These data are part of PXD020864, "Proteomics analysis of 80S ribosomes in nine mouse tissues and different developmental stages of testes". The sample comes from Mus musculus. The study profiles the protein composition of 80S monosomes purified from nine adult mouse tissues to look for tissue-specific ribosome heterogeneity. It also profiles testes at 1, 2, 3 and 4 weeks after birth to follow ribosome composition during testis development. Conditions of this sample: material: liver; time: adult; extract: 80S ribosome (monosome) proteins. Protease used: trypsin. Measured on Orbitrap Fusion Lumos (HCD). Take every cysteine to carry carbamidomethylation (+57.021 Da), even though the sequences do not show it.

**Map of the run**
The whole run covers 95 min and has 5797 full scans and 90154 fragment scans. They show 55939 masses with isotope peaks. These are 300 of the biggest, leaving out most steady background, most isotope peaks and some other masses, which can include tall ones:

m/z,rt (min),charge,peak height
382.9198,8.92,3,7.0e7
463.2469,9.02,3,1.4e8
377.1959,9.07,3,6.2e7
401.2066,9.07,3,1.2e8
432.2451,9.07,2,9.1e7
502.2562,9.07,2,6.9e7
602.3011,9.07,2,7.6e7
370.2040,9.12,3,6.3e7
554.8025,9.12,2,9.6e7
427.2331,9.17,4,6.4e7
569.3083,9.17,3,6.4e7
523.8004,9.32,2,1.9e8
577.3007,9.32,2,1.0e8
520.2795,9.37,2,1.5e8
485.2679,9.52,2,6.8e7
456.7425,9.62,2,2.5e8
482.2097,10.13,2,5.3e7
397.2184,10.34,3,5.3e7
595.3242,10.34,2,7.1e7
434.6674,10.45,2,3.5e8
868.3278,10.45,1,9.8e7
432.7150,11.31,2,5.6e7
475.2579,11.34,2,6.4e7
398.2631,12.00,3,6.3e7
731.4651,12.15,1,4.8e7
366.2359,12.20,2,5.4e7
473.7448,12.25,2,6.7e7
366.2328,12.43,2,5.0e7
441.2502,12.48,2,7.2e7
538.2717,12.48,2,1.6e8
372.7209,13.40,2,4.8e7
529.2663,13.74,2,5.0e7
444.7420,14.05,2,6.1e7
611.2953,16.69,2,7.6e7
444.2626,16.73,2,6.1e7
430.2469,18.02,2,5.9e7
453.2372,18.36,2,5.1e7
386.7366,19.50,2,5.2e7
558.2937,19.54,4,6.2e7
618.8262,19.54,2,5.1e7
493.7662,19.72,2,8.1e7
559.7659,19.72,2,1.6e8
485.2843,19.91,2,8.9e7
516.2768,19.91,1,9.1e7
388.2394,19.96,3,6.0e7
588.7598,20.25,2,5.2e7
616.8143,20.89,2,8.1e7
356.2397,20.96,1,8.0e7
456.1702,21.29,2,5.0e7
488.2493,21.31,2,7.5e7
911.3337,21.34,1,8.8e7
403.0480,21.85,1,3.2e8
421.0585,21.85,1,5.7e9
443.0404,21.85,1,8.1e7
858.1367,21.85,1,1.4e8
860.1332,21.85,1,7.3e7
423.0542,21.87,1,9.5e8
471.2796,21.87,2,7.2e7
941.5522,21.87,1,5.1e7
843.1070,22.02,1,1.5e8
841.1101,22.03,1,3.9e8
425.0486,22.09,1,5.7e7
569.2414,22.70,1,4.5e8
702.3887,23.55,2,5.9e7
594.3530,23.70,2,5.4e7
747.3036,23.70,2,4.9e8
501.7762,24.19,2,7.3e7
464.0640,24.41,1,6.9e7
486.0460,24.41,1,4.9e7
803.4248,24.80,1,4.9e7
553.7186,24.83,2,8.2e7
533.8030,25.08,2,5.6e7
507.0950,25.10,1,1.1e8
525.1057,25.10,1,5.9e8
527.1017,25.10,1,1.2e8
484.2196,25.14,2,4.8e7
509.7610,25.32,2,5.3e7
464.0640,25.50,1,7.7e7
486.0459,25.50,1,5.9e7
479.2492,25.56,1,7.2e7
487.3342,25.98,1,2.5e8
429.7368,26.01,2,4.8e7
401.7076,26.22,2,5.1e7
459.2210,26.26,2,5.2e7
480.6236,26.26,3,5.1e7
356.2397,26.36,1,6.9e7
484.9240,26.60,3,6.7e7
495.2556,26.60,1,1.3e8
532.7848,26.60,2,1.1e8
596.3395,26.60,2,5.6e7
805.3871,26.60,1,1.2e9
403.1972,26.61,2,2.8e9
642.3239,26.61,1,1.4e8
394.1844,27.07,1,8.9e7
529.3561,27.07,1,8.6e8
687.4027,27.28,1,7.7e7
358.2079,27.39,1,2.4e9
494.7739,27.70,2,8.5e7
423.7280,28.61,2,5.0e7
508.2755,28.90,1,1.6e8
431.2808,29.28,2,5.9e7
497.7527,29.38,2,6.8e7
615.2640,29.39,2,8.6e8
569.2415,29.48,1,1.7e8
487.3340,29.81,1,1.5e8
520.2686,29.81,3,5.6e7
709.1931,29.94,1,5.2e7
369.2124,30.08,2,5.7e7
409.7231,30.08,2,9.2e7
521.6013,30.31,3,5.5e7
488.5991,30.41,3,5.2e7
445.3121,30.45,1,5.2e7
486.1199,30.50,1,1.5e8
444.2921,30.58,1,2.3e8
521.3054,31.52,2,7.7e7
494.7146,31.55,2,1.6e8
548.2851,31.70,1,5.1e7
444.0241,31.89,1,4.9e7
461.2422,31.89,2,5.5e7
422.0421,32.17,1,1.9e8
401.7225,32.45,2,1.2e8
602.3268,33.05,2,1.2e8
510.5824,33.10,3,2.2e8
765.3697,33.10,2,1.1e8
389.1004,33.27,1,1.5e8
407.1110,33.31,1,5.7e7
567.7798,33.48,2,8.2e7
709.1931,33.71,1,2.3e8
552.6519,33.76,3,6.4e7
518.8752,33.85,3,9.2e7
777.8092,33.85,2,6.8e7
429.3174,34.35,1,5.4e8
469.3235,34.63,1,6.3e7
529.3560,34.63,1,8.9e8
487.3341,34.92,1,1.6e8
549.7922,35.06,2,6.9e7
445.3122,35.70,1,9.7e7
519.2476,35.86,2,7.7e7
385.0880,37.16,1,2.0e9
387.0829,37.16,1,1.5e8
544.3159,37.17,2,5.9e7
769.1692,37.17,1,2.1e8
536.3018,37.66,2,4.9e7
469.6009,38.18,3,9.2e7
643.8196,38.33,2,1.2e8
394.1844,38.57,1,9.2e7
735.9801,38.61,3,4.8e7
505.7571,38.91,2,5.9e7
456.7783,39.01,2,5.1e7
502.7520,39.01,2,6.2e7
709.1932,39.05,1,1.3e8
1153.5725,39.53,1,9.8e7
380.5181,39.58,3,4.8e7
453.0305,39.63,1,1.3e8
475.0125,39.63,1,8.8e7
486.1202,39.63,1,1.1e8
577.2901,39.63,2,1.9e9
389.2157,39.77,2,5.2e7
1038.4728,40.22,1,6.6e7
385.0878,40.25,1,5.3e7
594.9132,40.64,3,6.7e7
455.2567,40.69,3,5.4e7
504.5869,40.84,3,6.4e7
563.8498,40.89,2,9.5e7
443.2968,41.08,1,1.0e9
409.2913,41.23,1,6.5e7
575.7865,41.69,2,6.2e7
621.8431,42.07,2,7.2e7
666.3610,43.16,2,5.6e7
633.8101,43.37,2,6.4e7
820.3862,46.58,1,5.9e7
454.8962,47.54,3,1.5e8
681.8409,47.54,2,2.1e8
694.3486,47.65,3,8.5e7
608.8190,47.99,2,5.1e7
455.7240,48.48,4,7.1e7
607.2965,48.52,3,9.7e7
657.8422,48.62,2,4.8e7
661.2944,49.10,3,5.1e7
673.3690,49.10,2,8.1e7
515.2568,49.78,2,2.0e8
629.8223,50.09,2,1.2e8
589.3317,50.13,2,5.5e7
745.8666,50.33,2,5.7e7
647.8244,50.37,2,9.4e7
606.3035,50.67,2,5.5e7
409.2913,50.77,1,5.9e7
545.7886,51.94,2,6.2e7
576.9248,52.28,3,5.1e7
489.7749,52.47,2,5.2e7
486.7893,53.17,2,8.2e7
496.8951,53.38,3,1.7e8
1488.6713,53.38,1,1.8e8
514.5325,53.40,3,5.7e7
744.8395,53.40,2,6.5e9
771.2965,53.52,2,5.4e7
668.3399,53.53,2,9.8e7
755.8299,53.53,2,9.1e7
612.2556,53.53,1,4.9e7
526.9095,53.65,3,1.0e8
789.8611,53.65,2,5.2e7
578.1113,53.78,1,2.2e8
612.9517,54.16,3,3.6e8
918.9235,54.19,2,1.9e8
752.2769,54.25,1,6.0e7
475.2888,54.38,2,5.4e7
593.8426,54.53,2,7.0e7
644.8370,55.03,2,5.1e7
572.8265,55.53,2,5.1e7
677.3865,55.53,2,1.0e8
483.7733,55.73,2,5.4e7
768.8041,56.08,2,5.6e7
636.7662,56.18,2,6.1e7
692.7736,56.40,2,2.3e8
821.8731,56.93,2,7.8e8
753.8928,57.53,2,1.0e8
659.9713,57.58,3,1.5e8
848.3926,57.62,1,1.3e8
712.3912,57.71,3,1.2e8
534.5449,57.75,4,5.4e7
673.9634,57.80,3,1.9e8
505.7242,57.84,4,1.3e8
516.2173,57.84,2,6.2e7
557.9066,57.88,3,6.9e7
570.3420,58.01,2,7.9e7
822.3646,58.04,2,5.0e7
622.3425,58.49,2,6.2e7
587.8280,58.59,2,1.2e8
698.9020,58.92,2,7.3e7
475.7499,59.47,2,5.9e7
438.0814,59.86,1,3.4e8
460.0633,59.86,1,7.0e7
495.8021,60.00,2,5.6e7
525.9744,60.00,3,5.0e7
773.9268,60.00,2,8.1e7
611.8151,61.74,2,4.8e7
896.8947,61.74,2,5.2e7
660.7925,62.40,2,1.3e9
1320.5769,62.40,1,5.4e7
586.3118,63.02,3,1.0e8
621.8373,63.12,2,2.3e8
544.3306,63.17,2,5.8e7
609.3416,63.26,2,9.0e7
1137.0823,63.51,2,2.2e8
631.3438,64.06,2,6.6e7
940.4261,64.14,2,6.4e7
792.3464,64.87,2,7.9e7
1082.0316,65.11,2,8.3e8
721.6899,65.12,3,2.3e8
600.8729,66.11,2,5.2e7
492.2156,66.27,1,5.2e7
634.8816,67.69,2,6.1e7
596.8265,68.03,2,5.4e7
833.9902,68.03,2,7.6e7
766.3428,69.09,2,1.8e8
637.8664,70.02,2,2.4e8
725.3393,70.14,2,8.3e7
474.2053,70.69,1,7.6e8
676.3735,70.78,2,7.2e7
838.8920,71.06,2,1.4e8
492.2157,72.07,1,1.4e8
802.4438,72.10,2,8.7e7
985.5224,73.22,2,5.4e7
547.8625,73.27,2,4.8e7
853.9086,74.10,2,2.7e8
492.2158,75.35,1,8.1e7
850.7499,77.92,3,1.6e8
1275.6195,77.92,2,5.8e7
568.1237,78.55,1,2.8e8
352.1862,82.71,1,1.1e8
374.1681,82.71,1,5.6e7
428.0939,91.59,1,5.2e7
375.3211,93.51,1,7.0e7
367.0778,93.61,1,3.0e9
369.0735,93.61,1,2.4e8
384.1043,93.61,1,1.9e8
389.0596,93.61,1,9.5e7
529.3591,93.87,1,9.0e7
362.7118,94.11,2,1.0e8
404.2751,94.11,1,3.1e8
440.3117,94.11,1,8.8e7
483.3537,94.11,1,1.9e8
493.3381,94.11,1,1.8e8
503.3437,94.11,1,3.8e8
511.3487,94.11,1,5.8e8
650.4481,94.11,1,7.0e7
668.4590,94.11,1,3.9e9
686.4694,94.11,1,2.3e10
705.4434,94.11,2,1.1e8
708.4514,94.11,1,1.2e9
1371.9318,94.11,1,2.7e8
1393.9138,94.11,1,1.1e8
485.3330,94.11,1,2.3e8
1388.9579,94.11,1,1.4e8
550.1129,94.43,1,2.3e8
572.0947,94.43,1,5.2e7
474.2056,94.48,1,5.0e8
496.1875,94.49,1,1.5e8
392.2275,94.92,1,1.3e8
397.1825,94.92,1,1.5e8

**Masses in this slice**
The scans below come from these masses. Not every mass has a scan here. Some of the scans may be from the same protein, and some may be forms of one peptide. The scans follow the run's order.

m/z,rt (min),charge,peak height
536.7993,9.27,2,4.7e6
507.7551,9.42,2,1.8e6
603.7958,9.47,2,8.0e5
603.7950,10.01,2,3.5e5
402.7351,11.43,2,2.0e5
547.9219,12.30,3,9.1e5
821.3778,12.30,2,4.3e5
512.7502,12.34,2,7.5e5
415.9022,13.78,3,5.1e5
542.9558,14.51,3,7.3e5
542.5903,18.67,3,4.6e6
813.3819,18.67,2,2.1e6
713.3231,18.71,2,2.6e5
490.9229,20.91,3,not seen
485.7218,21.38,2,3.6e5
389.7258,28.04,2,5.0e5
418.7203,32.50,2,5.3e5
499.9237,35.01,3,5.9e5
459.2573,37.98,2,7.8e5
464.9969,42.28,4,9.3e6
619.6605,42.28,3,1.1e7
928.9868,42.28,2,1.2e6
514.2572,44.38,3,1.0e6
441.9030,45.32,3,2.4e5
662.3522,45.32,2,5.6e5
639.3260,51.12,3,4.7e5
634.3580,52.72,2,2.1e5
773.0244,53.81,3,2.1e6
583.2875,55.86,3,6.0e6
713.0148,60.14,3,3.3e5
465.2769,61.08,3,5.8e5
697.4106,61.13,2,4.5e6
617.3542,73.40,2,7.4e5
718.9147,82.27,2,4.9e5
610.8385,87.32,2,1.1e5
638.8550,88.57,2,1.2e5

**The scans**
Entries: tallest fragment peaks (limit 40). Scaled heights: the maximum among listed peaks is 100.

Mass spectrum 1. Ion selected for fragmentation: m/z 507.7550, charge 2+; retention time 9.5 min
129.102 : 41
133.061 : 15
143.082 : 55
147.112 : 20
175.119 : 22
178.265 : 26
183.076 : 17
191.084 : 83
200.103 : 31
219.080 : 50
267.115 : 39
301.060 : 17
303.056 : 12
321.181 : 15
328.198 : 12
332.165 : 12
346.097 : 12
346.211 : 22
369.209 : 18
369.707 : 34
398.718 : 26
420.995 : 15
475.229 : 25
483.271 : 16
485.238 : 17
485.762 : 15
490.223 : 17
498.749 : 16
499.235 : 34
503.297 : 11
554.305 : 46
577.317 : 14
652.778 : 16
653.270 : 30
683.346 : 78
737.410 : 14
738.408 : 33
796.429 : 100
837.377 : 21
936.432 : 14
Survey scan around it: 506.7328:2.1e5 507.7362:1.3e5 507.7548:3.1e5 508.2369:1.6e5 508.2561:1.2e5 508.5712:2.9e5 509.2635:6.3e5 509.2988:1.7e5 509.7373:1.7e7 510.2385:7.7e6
Peptide: SMLEAHQAK (near certain)
Source protein: Stimulated by retinoic acid gene 6 protein-like (Stra6l, Q9DBN1)
Assignments:
ion	m/z
y1	147.112
y3	346.211
y4	483.271
y5	554.305
y6	683.346
y7	796.429
y7^2	398.718
b2	219.080
b3	332.165
y1-H2O	129.102
y3-H2O	328.198
a2	191.084
parent-H2O^2	498.749
parent-NH3^2	499.235
QA internal	200.103

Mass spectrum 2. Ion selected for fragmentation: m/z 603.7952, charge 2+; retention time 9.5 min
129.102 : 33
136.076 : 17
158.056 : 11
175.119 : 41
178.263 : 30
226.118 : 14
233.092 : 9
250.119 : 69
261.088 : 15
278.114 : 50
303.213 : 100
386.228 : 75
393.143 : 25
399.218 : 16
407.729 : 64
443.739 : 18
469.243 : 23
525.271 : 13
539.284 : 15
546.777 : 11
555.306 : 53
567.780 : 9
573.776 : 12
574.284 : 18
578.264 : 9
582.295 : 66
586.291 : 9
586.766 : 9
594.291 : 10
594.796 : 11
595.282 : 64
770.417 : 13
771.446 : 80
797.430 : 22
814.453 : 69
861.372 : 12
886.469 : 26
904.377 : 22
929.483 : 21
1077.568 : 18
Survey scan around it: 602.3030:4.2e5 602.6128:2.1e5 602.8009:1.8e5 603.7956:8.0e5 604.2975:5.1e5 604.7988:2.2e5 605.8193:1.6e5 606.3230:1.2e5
Peptide: NYDPQK[Carbamyl]DKR (likely)
Source protein: Large ribosomal subunit protein uL1 (Rpl10a, P53026), if the peptide is right
Assignments:
ion	m/z
y1	175.119
y2	303.213
y6	814.453
y6^2	407.729
y7	929.483
y8^2	546.777
b2	278.114
b3	393.143
b7	904.377
y6-NH3	797.430
y6-NH3^2	399.218
b2-NH3	261.088
a2	250.119
parent-H2O^2	594.796
parent-NH3^2	595.282
PQ internal	226.118
Imm-Y	136.076

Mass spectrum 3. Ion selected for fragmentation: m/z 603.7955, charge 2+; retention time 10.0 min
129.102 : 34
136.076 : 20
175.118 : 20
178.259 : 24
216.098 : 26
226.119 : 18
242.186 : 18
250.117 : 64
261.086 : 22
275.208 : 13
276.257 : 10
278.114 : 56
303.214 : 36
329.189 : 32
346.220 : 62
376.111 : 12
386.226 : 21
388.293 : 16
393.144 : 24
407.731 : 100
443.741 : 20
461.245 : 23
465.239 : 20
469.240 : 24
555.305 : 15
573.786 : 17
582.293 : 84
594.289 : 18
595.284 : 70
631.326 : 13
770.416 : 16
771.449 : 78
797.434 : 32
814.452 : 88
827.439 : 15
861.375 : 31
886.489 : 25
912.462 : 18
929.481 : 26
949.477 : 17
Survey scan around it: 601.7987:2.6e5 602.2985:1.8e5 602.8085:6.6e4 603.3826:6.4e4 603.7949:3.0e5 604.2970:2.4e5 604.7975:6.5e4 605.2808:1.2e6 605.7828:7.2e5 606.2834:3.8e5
Peptide: NYDPQKDK[Carbamyl]R (very likely)
Source protein: Large ribosomal subunit protein uL1 (Rpl10a, P53026)
Assignments:
ion	m/z
y1	175.118
y2	346.220
y3	461.245
y6	814.452
y6^2	407.731
y7	929.481
y7^2	465.239
b2	278.114
b3	393.144
b7	861.375
y2-NH3	329.189
y6-NH3	797.434
y7-NH3	912.462
b2-NH3	261.086
b3-NH3	376.111
a2	250.117
parent-NH3^2	595.284
PQ internal	226.119
DPQK internal	469.240
Imm-Y	136.076

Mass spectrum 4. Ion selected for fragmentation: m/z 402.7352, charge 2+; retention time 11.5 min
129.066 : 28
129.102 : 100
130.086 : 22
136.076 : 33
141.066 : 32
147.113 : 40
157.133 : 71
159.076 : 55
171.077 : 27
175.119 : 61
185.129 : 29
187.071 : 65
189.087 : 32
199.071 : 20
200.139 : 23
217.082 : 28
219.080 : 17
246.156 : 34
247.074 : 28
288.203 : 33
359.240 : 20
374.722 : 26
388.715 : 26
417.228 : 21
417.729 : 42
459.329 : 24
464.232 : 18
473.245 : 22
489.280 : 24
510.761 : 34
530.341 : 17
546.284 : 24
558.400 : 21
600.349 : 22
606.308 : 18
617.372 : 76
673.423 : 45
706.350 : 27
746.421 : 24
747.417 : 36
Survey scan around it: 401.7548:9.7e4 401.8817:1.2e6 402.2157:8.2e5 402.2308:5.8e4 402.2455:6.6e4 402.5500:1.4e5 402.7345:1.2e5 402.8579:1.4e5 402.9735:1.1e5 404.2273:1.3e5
Peptide: MDVLAKK (very likely)
Source protein: Proline dehydrogenase 1, mitochondrial (Prodh, Q9WU79)
Assignments:
ion	m/z
y1	147.113
y4	459.329
y5	558.400
y6	673.423
b2	247.074
y1-H2O	129.102
y1-NH3	130.086
a2	219.080

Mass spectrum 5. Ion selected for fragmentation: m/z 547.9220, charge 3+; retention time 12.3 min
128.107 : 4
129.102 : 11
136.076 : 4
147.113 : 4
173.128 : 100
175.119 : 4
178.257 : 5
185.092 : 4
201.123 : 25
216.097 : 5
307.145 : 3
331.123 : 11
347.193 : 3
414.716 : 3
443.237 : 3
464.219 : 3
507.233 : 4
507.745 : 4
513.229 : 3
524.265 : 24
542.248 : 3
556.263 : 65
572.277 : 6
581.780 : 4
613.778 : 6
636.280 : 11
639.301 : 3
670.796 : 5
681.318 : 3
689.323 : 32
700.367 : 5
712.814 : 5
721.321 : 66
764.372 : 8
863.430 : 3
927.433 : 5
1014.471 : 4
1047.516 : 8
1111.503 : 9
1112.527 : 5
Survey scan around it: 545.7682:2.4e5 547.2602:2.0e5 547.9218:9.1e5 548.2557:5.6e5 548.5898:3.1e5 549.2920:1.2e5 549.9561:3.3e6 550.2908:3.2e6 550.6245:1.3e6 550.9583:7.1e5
Peptide: TVTNDPSYKENAM[Oxidation]R (near certain)
Source protein: UDP-glucuronosyltransferase (Ugt2b34, Q8K154)
Assignments:
ion	m/z
y1	175.119
y4	507.233
y5	636.280
y6	764.372
y7	927.433
y7^2	464.219
y8	1014.471
y8^2	507.745
y9	1111.503
y9^2	556.263
y10^2	613.778
y11^2	670.796
y12^2	721.321
b2	201.123
y4-CH4SO	443.237
y5-CH4SO	572.277
y7-CH4SO	863.430
y9-CH4SO	1047.516
y9-CH4SO^2	524.265
y10-CH4SO^2	581.780
y12-CH4SO^2	689.323
y12-NH3^2	712.814
b5-H2O	513.229
a2	173.128
parent-NH3^3	542.248
PS internal	185.092
TN internal	216.097
TND internal	331.123
Imm-Y	136.076

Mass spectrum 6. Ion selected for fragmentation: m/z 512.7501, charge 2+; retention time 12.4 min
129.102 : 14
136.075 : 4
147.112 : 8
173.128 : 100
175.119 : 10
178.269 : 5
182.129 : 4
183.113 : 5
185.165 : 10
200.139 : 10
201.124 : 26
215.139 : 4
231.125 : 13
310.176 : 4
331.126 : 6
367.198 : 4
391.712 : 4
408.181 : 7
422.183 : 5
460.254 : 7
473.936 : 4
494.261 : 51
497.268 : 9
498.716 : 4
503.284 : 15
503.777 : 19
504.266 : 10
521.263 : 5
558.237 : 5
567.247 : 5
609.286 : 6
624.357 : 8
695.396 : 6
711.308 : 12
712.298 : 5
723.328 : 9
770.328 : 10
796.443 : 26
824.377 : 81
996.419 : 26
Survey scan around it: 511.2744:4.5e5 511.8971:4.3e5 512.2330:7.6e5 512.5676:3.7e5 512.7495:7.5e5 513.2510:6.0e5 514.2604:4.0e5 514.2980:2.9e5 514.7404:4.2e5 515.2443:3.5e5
Against scan 5, this peptide measures about 617.26 Da lighter. The peaks in common include scan 5's b2. Shifted by that mass: that scan's y6 to 147.112 (y1 here), y7 to 310.176 (y2 here).
Peptide: TVTNDPSYK (near certain)
Source protein: UDP-glucuronosyltransferase (Ugt2b34, Q8K154)
Assignments:
ion	m/z
y1	147.112
y2	310.176
y4	494.261
y5	609.286
y6	723.328
y7	824.377
b2	201.124
y1-H2O	129.102
b2-H2O	183.113
a2	173.128
TND internal	331.126
Imm-Y	136.075

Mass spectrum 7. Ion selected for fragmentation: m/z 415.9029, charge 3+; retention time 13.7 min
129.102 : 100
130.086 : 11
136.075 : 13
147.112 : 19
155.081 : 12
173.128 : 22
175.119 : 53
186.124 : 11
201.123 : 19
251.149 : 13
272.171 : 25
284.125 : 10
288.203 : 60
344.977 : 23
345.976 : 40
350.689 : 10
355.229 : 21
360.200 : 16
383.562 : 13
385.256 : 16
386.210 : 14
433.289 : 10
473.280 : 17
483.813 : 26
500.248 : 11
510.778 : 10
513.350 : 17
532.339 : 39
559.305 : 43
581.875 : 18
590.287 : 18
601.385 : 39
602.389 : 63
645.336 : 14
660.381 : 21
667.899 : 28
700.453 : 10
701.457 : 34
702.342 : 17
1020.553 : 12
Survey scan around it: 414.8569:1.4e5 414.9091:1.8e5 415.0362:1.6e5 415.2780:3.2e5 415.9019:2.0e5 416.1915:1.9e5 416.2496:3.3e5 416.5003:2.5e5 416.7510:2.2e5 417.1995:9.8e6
Peptide: KPGETGYKIPR (near certain)
Source protein: 3-oxo-5-alpha-steroid 4-dehydrogenase (Srd5a1, A0A0R4J136)
Assignments:
ion	m/z
y1	175.119
y2	272.171
y3	385.256
y4	513.350
y9	1020.553
y9^2	510.778
y10^2	559.305
Imm-Y	136.075

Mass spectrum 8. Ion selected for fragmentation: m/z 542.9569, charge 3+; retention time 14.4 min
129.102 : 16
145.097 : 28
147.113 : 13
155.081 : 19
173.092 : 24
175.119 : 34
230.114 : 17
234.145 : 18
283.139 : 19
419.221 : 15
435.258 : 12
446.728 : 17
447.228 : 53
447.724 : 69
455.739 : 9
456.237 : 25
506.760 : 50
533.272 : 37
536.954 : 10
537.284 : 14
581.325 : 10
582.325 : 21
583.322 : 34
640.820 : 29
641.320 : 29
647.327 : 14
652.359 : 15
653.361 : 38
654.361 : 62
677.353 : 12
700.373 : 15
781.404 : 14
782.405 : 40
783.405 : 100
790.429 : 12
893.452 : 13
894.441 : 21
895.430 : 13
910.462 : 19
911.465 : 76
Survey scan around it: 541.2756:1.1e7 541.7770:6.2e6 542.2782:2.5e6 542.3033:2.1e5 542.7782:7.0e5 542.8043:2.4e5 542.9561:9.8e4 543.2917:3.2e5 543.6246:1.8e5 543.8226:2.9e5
Peptide: RGQVTGTHLTNDISK (very likely)
Source protein: Sterol-4-alpha-carboxylate 3-dehydrogenase, decarboxylating (Nsdhl, Q9R1J0)
Assignments:
ion	m/z
y1	147.113
y2	234.145
y7	790.429
b7	700.373
b8^2	419.221
b12^2	640.820
y1-H2O	129.102
y8-NH3	910.462
y8-NH3^2	455.739
parent-H2O^3	536.954
parent-NH3^3	537.284
b12^2 iso1	641.320

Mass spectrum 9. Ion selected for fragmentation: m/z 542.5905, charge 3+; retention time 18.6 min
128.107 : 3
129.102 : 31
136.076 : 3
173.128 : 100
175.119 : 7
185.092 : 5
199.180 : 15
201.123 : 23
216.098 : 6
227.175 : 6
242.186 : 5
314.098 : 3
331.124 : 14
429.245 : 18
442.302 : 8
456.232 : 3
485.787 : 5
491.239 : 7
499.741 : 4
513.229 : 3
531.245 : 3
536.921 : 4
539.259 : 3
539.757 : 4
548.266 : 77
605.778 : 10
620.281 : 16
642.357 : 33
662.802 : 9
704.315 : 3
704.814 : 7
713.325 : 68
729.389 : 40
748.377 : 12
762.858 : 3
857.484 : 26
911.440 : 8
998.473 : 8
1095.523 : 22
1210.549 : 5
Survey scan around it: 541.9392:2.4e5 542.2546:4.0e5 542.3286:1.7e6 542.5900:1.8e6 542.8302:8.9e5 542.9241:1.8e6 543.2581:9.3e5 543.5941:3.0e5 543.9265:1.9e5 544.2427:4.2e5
Compared with scan 5, the neutral mass is about 15.99 Da lighter. Recurring here: scan 5's b2 and y1. Moved by the same mass: that scan's y4 to 491.239, y5 to 620.281, y6 to 748.377, y7 to 911.440, y8 to 998.473.
Peptide: TVTNDPSYKENAMR (near certain)
Source protein: UDP-glucuronosyltransferase (Ugt2b34, Q8K154)
Assignments:
ion	m/z
y1	175.119
y4	491.239
y5	620.281
y6	748.377
y7	911.440
y8	998.473
y8^2	499.741
y9	1095.523
y9^2	548.266
y10	1210.549
y10^2	605.778
y11^2	662.802
y12^2	713.325
y13^2	762.858
b2	201.123
b5	531.245
y9-H2O^2	539.259
y9-NH3^2	539.757
y12-H2O^2	704.315
y12-NH3^2	704.814
b5-H2O	513.229
a2	173.128
PS internal	185.092
TN internal	216.098
TND internal	331.124
Imm-Y	136.076

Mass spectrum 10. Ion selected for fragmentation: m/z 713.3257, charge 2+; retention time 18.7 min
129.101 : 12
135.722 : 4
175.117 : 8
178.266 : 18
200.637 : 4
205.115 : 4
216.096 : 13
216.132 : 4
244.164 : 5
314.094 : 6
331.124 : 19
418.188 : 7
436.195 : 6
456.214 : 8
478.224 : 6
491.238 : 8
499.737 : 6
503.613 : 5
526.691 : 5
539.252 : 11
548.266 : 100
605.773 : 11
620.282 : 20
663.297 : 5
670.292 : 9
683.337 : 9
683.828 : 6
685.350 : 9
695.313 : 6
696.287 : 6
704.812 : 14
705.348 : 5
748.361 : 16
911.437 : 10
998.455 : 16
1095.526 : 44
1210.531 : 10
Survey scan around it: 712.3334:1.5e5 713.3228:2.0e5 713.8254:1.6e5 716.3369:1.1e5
Compared with scan 9, this peptide measures about 200.11 Da lighter. Recurring here: that scan's y5, y7, y8, y8^2, y9, y9^2, y10 and y10^2. Moved by the same mass: scan 9's b5 to 331.124 (b3 here).
Peptide: TNDPSYKENAMR (near certain)
Source protein: UDP-glucuronosyltransferase (Ugt2b34, Q8K154)
Assignments:
ion	m/z
y1	175.117
y4	491.238
y5	620.282
y7	911.437
y8	998.455
y8^2	499.737
y9	1095.526
y9^2	548.266
y10	1210.531
y10^2	605.773
b2	216.096
b3	331.124
y9-H2O^2	539.252
b3-NH3	314.094
parent-NH3^2	704.812

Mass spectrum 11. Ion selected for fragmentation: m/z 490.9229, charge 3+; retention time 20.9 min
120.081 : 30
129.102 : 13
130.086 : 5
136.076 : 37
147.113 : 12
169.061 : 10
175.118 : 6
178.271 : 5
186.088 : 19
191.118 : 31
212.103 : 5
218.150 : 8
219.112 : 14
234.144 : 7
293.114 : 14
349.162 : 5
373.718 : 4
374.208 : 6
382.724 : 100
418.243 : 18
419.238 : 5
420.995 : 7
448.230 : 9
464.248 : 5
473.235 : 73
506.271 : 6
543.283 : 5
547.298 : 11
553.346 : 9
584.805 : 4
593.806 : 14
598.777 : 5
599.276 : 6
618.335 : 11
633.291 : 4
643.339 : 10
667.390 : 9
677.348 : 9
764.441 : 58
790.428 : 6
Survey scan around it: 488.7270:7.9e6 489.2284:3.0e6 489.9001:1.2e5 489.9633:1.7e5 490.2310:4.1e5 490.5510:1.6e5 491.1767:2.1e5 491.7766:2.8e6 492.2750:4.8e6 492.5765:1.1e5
Relative to scan 8, the neutral mass is about 156.10 Da lighter. Recurring here: that scan's y1, y2 and y7.
Peptide: GQVTGTHLTNDISK (near certain)
Source protein: Sterol-4-alpha-carboxylate 3-dehydrogenase, decarboxylating (Nsdhl, Q9R1J0)
Assignments:
ion	m/z
y1	147.113
y2	234.144
y6	677.348
y7	790.428
y8^2	464.248
y10^2	543.283
y11^2	593.806
y12^2	643.339
b2	186.088
b9^2	448.230
y1-H2O	129.102
y1-NH3	130.086
y11-H2O^2	584.805
b2-NH3	169.061

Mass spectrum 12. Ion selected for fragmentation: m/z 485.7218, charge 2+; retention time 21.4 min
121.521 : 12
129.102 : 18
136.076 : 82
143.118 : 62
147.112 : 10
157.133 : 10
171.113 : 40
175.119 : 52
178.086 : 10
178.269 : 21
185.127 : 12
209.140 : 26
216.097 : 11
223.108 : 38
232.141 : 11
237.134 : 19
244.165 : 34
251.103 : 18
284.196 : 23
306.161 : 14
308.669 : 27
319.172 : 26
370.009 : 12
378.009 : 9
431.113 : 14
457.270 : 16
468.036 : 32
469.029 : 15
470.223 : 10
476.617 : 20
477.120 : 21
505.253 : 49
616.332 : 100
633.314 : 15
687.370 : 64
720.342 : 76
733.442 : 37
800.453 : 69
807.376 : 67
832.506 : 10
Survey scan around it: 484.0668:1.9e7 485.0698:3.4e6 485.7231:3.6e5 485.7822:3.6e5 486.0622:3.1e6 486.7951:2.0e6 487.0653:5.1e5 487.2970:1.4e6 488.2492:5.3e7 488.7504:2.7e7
Peptide: YSSQWSGR (near certain)
Source protein: 3-oxo-5-alpha-steroid 4-dehydrogenase (Srd5a1, A0A0R4J136)
Assignments:
ion	m/z
y1	175.119
y2	232.141
y3	319.172
y4	505.253
y5	633.314
y6	720.342
y7	807.376
b2	251.103
a2	223.108
Imm-Y	136.076

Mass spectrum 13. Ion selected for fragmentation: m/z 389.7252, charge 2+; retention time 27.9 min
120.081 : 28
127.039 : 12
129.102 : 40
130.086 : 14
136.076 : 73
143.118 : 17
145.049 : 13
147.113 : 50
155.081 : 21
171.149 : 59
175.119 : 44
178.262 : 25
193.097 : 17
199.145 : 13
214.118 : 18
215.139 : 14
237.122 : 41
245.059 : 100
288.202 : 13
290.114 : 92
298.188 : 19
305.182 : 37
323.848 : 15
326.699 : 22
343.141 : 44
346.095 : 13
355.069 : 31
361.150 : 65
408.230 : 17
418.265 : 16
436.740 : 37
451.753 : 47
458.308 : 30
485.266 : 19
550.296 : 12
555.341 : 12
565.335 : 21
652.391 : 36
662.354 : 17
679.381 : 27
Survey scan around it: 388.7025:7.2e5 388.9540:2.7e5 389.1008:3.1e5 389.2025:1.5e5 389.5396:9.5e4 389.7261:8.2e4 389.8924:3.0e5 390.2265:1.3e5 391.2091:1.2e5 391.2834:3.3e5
Peptide: VNFIGTK (near certain)
Source protein: Sterol-4-alpha-carboxylate 3-dehydrogenase, decarboxylating (Nsdhl, Q9R1J0)
Assignments:
ion	m/z
y1	147.113
y3	305.182
y4	418.265
y5	565.335
y6	679.381
b2	214.118
y1-H2O	129.102
y1-NH3	130.086
y6-NH3	662.354
Imm-F	120.081

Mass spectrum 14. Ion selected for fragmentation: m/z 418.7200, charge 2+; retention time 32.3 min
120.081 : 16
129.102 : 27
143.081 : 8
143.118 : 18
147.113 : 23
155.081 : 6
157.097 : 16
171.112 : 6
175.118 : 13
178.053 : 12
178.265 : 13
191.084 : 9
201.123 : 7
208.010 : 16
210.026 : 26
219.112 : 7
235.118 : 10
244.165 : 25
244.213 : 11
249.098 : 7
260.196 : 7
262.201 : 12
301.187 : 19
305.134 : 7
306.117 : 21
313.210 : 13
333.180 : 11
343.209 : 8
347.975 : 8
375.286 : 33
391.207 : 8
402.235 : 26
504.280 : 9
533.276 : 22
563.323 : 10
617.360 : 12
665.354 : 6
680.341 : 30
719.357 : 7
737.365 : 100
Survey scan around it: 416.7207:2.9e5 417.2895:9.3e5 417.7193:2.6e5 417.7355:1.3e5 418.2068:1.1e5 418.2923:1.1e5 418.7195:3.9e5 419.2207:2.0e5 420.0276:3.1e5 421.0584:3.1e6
Peptide: VGFMTGPK (near certain)
Source protein: Kynurenine/alpha-aminoadipate aminotransferase, mitochondrial (Aadat, Q9WVM8)
Assignments:
ion	m/z
y1	147.113
y2	244.165
y3	301.187
y4	402.235
y5	533.276
y6	680.341
y7	737.365
b2	157.097
y7-H2O	719.357
a2	129.102
GP internal	155.081
Imm-F	120.081

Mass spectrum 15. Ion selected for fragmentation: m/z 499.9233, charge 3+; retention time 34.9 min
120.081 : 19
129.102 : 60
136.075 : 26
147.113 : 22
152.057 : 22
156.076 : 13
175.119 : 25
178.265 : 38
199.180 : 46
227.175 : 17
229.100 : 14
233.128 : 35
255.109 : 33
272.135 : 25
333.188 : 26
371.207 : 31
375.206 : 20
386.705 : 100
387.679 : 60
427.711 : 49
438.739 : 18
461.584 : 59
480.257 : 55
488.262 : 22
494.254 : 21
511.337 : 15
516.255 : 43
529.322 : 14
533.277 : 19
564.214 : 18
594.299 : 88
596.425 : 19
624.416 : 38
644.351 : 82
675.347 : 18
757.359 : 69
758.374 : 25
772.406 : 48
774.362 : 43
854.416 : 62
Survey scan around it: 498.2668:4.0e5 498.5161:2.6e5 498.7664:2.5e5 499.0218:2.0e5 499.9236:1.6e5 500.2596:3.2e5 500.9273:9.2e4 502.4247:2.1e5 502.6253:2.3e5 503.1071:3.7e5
Peptide: DRPFKPYNFSAR (near certain)
Source protein: Phenylalanine--tRNA ligase alpha subunit (Farsa, Q8C0C7)
Assignments:
ion	m/z
y1	175.119
y3	333.188
y4	480.257
y5	594.299
y6	757.359
y7	854.416
y7^2	427.711
y11^3	461.584
b2	272.135
b4	516.255
b5	644.351
b6^2	371.207
b2-NH3	255.109
a4	488.262
parent-NH3^3	494.254
RPFK internal	529.322
Imm-F	120.081
Imm-Y	136.075

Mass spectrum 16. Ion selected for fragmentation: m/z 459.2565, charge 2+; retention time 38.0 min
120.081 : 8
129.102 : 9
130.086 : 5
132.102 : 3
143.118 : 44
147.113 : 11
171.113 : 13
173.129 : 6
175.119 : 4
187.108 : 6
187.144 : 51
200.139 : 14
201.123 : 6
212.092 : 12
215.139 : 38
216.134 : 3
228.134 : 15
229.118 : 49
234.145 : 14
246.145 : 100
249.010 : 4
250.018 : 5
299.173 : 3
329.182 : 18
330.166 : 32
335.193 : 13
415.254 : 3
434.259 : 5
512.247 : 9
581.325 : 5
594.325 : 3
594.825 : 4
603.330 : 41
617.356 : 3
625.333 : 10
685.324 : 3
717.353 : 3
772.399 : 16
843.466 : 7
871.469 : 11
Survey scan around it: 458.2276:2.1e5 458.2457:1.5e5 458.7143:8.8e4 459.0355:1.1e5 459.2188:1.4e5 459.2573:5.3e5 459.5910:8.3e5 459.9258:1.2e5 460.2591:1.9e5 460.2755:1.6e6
Peptide: GIGAGQISSK (near certain)
Source protein: Protein phosphatase 4 regulatory subunit 3C2 (Ppp4r3c2, A2ADI4)
Assignments:
ion	m/z
y1	147.113
y2	234.145
y4	434.259
b2	171.113
b3	228.134
b4	299.173
y1-H2O	129.102
y1-NH3	130.086
y2-H2O	216.134
a2	143.118
a3	200.139
QIS internal	329.182

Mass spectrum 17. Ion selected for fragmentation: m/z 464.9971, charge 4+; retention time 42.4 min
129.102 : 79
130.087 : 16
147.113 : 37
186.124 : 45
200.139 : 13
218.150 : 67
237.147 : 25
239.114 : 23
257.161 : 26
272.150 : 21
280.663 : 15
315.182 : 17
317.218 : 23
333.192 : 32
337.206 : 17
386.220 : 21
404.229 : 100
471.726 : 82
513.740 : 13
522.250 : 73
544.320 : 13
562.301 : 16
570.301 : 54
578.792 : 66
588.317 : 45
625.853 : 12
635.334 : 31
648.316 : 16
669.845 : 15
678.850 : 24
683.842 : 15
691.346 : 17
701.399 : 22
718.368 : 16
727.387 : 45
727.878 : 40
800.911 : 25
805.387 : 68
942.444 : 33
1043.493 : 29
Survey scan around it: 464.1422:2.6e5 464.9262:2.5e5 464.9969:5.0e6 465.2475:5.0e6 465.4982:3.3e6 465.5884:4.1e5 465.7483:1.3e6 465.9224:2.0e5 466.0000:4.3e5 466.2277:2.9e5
Peptide: AGKFPSLLTHNENMVAK (near certain)
Source protein: Large ribosomal subunit protein uL1 (Rpl10a, P53026)
Assignments:
ion	m/z
y1	147.113
y2	218.150
y3	317.218
y5	562.301
y6	691.346
y7	805.387
y8	942.444
y8^2	471.726
y9	1043.493
y9^2	522.250
y10^2	578.792
y11^2	635.334
y12^2	678.850
y14^2	800.911
b3	257.161
b4	404.229
b6	588.317
b7	701.399
y1-H2O	129.102
y1-NH3	130.087
y2-H2O	200.139
y9-NH3^2	513.740
y12-H2O^2	669.845
y13-H2O^2	718.368
b4-H2O	386.220
b6-H2O	570.301
GK internal	186.124
TH internal	239.114
GKF internal	333.192

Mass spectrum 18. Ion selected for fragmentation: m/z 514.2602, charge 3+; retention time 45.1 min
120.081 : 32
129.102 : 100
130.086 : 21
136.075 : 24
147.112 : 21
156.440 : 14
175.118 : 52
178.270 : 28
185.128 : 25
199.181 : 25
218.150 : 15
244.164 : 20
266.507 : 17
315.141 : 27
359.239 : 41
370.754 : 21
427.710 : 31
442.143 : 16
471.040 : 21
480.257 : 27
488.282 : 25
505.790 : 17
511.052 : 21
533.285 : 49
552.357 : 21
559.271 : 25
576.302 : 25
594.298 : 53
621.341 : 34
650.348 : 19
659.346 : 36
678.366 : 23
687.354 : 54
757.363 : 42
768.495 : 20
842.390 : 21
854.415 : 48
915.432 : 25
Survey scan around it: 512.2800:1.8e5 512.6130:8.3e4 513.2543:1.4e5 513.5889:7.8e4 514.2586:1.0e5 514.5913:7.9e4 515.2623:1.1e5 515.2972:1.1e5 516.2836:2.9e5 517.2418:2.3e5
Relative to scan 15, the neutral mass is about 43.01 Da heavier. Recurring here: scan 15's y1, y4, y5, y6, y7 and y7^2. Shifted by that mass: scan 15's b2 to 315.141, b5 to 687.354.
Peptide: [Carbamyl]-DRPFKPYNFSAR (very likely)
Source protein: Phenylalanine--tRNA ligase alpha subunit (Farsa, Q8C0C7)
Assignments:
ion	m/z
y1	175.118
y4	480.257
y5	594.298
y6	757.363
y7	854.415
y7^2	427.710
b2	315.141
b5	687.354
Imm-F	120.081
Imm-Y	136.075

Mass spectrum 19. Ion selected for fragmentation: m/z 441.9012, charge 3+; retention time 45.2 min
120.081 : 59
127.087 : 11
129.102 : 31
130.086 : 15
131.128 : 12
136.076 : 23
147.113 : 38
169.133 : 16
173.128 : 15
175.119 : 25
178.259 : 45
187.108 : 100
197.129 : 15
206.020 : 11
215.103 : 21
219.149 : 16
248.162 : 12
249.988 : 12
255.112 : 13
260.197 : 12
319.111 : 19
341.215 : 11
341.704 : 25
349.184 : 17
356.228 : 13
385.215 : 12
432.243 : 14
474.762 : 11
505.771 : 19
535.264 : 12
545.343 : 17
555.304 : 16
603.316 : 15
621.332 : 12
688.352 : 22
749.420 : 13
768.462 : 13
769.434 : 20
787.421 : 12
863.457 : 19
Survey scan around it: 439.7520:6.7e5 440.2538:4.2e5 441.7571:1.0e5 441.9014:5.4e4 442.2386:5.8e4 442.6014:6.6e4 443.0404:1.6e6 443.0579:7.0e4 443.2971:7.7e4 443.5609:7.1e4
Peptide: DVVFNKELMTK (very likely)
Source protein: UDP-glucuronosyltransferase (Ugt2b34, Q8K154)
Assignments:
ion	m/z
y1	147.113
y2	248.162
y5	621.332
y6	749.420
y7	863.457
y7^2	432.243
y8^2	505.771
y9^2	555.304
b2	215.103
y1-H2O	129.102
y1-NH3	130.086
y5-H2O	603.316
a2	187.108
Imm-F	120.081

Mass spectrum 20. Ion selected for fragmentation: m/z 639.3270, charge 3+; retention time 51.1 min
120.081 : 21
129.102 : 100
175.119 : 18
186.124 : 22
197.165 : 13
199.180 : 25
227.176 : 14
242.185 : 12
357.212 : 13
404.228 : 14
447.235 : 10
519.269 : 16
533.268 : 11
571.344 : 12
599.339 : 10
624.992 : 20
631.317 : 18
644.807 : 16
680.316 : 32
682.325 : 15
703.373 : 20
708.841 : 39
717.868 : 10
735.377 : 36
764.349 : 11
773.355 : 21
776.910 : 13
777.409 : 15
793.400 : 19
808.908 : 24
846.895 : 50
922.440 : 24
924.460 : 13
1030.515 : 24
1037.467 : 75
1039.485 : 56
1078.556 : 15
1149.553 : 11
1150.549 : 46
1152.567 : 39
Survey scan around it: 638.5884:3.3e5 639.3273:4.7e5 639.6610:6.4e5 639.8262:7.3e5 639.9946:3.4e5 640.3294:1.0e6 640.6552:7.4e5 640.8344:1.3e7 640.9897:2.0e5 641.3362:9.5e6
Peptide: [Carbamyl]-AGKFPSLLTHNENM[Oxidation]VAK (long shot)
Source protein: Large ribosomal subunit protein uL1 (Rpl10a, P53026), if the peptide is right
Assignments:
ion	m/z
y13^2	735.377
y14^2	808.908
b4	447.235
b6	631.317
y1-H2O	129.102
y13-CH4SO^2	703.373
y14-CH4SO^2	776.910
b10-NH3	1078.556
b13-H2O^2	717.868
Imm-F	120.081
y14-CH4SO^2 iso1	777.409

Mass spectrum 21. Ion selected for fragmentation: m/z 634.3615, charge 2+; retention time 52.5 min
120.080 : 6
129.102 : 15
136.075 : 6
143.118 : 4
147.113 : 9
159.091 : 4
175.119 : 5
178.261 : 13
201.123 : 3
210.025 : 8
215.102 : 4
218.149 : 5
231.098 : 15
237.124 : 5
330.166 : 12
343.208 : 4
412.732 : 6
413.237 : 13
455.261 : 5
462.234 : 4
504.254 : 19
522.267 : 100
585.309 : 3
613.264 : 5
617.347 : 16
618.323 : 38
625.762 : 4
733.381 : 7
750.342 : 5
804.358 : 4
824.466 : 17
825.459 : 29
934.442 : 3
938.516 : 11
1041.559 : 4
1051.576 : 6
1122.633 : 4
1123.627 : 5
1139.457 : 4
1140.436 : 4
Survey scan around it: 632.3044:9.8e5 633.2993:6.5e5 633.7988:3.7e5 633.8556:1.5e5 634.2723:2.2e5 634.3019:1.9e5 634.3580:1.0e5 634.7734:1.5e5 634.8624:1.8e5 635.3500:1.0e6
Peptide: no reliable match

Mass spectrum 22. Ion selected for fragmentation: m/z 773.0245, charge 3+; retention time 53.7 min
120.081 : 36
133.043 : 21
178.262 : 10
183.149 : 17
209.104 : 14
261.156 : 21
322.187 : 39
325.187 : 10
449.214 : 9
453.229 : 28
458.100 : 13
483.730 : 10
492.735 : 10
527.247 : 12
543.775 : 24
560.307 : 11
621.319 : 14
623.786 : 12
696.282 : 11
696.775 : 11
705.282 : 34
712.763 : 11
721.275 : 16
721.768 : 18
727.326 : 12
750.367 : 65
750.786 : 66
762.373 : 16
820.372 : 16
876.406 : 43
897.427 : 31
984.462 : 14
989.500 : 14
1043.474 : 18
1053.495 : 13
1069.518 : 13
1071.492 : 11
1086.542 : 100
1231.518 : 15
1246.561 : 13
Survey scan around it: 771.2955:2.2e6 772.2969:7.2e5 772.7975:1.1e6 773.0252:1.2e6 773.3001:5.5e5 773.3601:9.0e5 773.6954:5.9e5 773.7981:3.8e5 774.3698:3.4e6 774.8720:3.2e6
Peptide: AHIMPAEFSSCPLNSDEAVNK (near certain)
Source protein: Ester hydrolase C11orf54 homolog (Q91V76)
Assignments:
ion	m/z
y2	261.156
y5	560.307
y7	762.373
y8	876.406
y9	989.500
y10	1086.542
y10^2	543.775
y11	1246.561
y11^2	623.786
b2	209.104
b3	322.187
b4	453.229
b6	621.319
b7	750.367
b8	897.427
b8^2	449.214
b9	984.462
b9^2	492.735
b10	1071.492
b11	1231.518
y10-NH3	1069.518
b9-H2O^2	483.730
b10-H2O	1053.495
b10-H2O^2	527.247
PLN internal	325.187
Imm-F	120.081
Imm-C(cam)	133.043

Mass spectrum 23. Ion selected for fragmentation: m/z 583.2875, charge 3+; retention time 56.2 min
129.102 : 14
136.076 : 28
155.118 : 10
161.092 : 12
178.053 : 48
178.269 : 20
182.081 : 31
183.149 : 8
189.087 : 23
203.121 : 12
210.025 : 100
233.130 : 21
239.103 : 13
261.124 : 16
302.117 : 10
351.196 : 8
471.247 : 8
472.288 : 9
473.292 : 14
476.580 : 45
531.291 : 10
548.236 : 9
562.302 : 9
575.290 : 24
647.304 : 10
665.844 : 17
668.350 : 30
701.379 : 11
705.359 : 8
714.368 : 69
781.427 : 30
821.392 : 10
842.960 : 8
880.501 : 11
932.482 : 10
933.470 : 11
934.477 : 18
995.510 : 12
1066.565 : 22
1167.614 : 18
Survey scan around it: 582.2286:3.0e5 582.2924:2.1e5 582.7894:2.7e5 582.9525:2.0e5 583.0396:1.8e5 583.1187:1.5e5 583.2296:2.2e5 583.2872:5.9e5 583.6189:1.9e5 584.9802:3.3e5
Peptide: no peptide assigned

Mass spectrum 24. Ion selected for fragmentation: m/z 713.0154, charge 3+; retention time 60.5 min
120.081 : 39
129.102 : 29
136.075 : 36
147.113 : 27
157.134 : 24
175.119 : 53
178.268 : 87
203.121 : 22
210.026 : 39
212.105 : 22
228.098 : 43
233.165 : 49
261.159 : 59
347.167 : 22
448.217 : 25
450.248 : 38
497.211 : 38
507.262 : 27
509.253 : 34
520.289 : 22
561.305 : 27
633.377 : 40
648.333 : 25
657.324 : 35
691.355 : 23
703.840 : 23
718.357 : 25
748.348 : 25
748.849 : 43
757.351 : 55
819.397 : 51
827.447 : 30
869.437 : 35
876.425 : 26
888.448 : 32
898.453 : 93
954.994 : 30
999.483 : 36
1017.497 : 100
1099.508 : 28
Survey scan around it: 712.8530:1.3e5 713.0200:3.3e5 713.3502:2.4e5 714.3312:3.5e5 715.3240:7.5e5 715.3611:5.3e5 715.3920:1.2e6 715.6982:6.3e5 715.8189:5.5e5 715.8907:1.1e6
Peptide: FLYTVPNGNNPTGNSLTGDR (very likely)
Source protein: Kynurenine/alpha-aminoadipate aminotransferase, mitochondrial (Aadat, Q9WVM8)
Assignments:
ion	m/z
y1	175.119
y3	347.167
y4	448.217
y5	561.305
y6	648.333
y8	819.397
y10	1017.497
y10^2	509.253
y15^2	757.351
b2	261.159
y10-H2O	999.483
y15-H2O^2	748.348
y15-NH3^2	748.849
b4-H2O	507.262
a2	233.165
PN internal	212.105
PNGNN internal	497.211
Imm-F	120.081
Imm-Y	136.075

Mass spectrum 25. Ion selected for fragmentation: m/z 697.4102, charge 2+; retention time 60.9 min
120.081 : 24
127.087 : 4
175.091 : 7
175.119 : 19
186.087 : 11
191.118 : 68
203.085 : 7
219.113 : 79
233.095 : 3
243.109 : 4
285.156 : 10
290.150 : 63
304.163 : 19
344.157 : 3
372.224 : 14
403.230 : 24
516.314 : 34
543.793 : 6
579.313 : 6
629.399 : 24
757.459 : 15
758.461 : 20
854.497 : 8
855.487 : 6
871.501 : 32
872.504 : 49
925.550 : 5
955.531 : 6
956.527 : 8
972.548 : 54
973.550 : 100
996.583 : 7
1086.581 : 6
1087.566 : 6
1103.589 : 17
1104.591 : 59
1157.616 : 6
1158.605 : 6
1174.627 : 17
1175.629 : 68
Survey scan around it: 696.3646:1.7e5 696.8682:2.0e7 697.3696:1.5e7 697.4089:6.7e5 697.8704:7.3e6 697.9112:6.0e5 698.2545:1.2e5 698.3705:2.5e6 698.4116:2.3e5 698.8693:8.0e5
Peptide: ANVIAAGLAQIPQK (very likely)
Source protein: UDP-glucuronosyltransferase (Ugt2b34, Q8K154)
Assignments:
ion	m/z
y3	372.224
y9	925.550
y10	996.583
b2	186.087
b3	285.156
Probable co-eluting peptide: AFAMTNQILVER (2+, m/z 696.87): y1 175.119, b2 219.113, b3 290.150, y2 304.163, y3 403.230, y4 516.314, y5 629.399, y6 757.459, y7 871.501, y8 972.548, y9 1103.589, y10 1174.627

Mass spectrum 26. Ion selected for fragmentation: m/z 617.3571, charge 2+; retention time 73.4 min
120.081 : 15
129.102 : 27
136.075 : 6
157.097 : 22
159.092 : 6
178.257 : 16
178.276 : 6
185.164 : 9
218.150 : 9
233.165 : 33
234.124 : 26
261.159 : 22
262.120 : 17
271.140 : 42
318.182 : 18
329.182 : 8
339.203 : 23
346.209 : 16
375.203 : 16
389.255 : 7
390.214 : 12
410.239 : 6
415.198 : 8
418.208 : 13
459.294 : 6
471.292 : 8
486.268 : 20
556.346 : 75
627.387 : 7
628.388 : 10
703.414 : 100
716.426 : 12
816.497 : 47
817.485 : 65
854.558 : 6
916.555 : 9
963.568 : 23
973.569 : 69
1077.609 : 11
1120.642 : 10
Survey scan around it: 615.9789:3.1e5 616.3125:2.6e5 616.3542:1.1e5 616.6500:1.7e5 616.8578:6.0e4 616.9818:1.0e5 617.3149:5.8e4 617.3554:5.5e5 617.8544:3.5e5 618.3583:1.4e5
Peptide: GVNFLFPIQAK (very likely)
Source protein: Nucleolar RNA helicase 2 (Ddx21, Q9JIK5)
Assignments:
ion	m/z
y2	218.150
y3	346.209
y4	459.294
y5	556.346
y6	703.414
y7	816.497
y8	963.568
y9	1077.609
b2	157.097
b3	271.140
b4	418.208
y3-NH3	329.182
a2	129.102
a4	390.214
NF-CO internal	234.124
NF internal	262.120
PIQ internal	339.203
NFL internal	375.203
PIQA internal	410.239
FPIQ internal	486.268
Imm-F	120.081
Probable co-eluting peptide: IFGVTTLDIVR (2+, m/z 617.36): b2 261.159, b3 318.182, y6 716.426, y9 973.569, y10 1120.642

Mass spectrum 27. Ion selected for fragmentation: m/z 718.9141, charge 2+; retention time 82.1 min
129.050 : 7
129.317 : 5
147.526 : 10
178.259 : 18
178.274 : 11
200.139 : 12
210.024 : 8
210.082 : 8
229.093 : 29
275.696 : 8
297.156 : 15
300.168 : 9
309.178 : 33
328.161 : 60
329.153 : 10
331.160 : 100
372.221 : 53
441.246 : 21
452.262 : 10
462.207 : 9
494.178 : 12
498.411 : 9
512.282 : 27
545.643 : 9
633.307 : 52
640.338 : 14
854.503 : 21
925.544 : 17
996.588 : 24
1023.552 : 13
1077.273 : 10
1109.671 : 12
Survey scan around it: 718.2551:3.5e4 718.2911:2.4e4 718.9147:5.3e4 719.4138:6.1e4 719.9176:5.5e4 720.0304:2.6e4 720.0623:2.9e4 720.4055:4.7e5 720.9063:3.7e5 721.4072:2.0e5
Against scan 25, the neutral mass is about 43.01 Da heavier. Recurring here: scan 25's y3, y9 and y10. Shifted by that mass: scan 25's b2 to 229.093, b3 to 328.161.
Peptide: [Carbamyl]-ANVIAAGLAQIPQK (very likely)
Source protein: UDP-glucuronosyltransferase (Ugt2b34, Q8K154)
Assignments:
ion	m/z
y3	372.221
y8	854.503
y9	925.544
y10	996.588
y11	1109.671
b2	229.093
b3	328.161
b4	441.246
b5	512.282
b7	640.338
a3	300.168

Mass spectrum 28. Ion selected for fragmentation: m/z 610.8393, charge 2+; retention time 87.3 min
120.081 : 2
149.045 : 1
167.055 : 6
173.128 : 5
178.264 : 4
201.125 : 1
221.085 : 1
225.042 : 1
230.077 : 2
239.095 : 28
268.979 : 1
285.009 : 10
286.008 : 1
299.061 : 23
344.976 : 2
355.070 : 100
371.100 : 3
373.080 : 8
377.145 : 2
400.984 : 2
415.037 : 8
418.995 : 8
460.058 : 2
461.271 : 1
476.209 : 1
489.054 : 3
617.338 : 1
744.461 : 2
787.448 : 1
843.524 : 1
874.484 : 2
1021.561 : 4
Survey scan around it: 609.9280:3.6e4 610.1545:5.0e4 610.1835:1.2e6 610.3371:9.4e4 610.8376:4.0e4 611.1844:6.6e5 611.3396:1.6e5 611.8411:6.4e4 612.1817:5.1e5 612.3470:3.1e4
Peptide: KAFSRQNIEK (very likely)
Source protein: Caveolae-associated protein 2 (Cavin2, Q63918)
Assignments:
ion	m/z
y6	787.448
y7	874.484
y8	1021.561
Imm-F	120.081

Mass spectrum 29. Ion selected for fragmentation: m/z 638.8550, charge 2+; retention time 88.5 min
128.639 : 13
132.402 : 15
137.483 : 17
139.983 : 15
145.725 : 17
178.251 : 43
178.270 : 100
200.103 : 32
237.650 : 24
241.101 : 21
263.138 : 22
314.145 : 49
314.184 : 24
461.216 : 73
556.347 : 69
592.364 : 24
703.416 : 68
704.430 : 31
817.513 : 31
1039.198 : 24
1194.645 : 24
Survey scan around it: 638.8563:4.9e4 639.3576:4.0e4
Against scan 26, the neutral mass is about 43.00 Da heavier. Recurring here: that scan's y5 and y6. Moved by the same mass: that scan's b3 to 314.145.
Peptide: [Carbamyl]-GVNFLFPIQAK (very likely)
Source protein: Nucleolar RNA helicase 2 (Ddx21, Q9JIK5)
Assignments:
ion	m/z
y5	556.347
y6	703.416
b2	200.103
b3	314.145
b4	461.216

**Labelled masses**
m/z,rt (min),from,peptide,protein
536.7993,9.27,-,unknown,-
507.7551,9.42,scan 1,SMLEAHQAK,Stra6l
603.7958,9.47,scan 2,NYDPQK[Carbamyl]DKR (uncertain),"Rpl10a, if the peptide is right"
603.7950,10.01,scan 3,NYDPQKDK[Carbamyl]R,Rpl10a
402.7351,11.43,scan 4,MDVLAKK,Prodh
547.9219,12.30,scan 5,TVTNDPSYKENAM[Oxidation]R,Ugt2b34
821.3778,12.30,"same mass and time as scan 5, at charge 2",TVTNDPSYKENAM[Oxidation]R,Ugt2b34
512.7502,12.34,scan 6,TVTNDPSYK,Ugt2b34
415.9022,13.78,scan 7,KPGETGYKIPR,Srd5a1
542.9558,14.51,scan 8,RGQVTGTHLTNDISK,Nsdhl
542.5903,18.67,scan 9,TVTNDPSYKENAMR,Ugt2b34
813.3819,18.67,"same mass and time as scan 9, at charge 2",TVTNDPSYKENAMR,Ugt2b34
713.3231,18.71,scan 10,TNDPSYKENAMR,Ugt2b34
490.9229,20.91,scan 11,GQVTGTHLTNDISK,Nsdhl
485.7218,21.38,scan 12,YSSQWSGR,Srd5a1
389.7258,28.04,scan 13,VNFIGTK,Nsdhl
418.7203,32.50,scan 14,VGFMTGPK,Aadat
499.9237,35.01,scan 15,DRPFKPYNFSAR,Farsa
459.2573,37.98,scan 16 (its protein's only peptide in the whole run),GIGAGQISSK,Ppp4r3c2 (rests on one peptide)
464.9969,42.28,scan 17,AGKFPSLLTHNENMVAK,Rpl10a
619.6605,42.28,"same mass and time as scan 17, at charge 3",AGKFPSLLTHNENMVAK,Rpl10a
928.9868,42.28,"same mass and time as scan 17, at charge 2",AGKFPSLLTHNENMVAK,Rpl10a
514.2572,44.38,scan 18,[Carbamyl]-DRPFKPYNFSAR,Farsa
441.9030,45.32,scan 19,DVVFNKELMTK,Ugt2b34
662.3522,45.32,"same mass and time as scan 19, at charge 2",DVVFNKELMTK,Ugt2b34
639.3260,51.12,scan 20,[Carbamyl]-AGKFPSLLTHNENM[Oxidation]VAK (only a guess),"Rpl10a, if the peptide is right"
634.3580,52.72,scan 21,unknown,-
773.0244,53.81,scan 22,AHIMPAEFSSCPLNSDEAVNK,Ester hydrolase C11orf54 homolog (Q91V76)
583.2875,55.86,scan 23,unknown,-
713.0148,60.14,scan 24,FLYTVPNGNNPTGNSLTGDR,Aadat
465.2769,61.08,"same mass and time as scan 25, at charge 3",ANVIAAGLAQIPQK,Ugt2b34
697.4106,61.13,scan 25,ANVIAAGLAQIPQK,Ugt2b34
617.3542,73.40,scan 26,GVNFLFPIQAK,Ddx21
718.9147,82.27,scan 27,[Carbamyl]-ANVIAAGLAQIPQK,Ugt2b34
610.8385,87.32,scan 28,KAFSRQNIEK,Cavin2
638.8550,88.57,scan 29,[Carbamyl]-GVNFLFPIQAK,Ddx21

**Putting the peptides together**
- Scans 3 and 17: 2 peptides of Large ribosomal subunit protein uL1 (Rpl10a, P53026). These scans cover residues 40-48 and 131-147 of its 217 residues. Scans 2 and 20 may belong here too.
- Scans 5, 6, 9, 10, 19, 25 and 27: 5 peptides of UDP-glucuronosyltransferase (Ugt2b34, Q8K154). These scans cover residues 132-142, 324-337 and 434-447 of its 532 residues.
- Scans 7 and 12: 2 peptides of 3-oxo-5-alpha-steroid 4-dehydrogenase (Srd5a1, A0A0R4J136). These scans cover residues 37-44 and 173-183 of its 255 residues.
- Scans 8, 11 and 13: 3 peptides of Sterol-4-alpha-carboxylate 3-dehydrogenase, decarboxylating (Nsdhl, Q9R1J0). These scans cover residues 11-25 and 109-115 of its 362 residues.
- Scans 14 and 24: 2 peptides of Kynurenine/alpha-aminoadipate aminotransferase, mitochondrial (Aadat, Q9WVM8). These scans cover residues 193-212 and 271-278 of its 425 residues.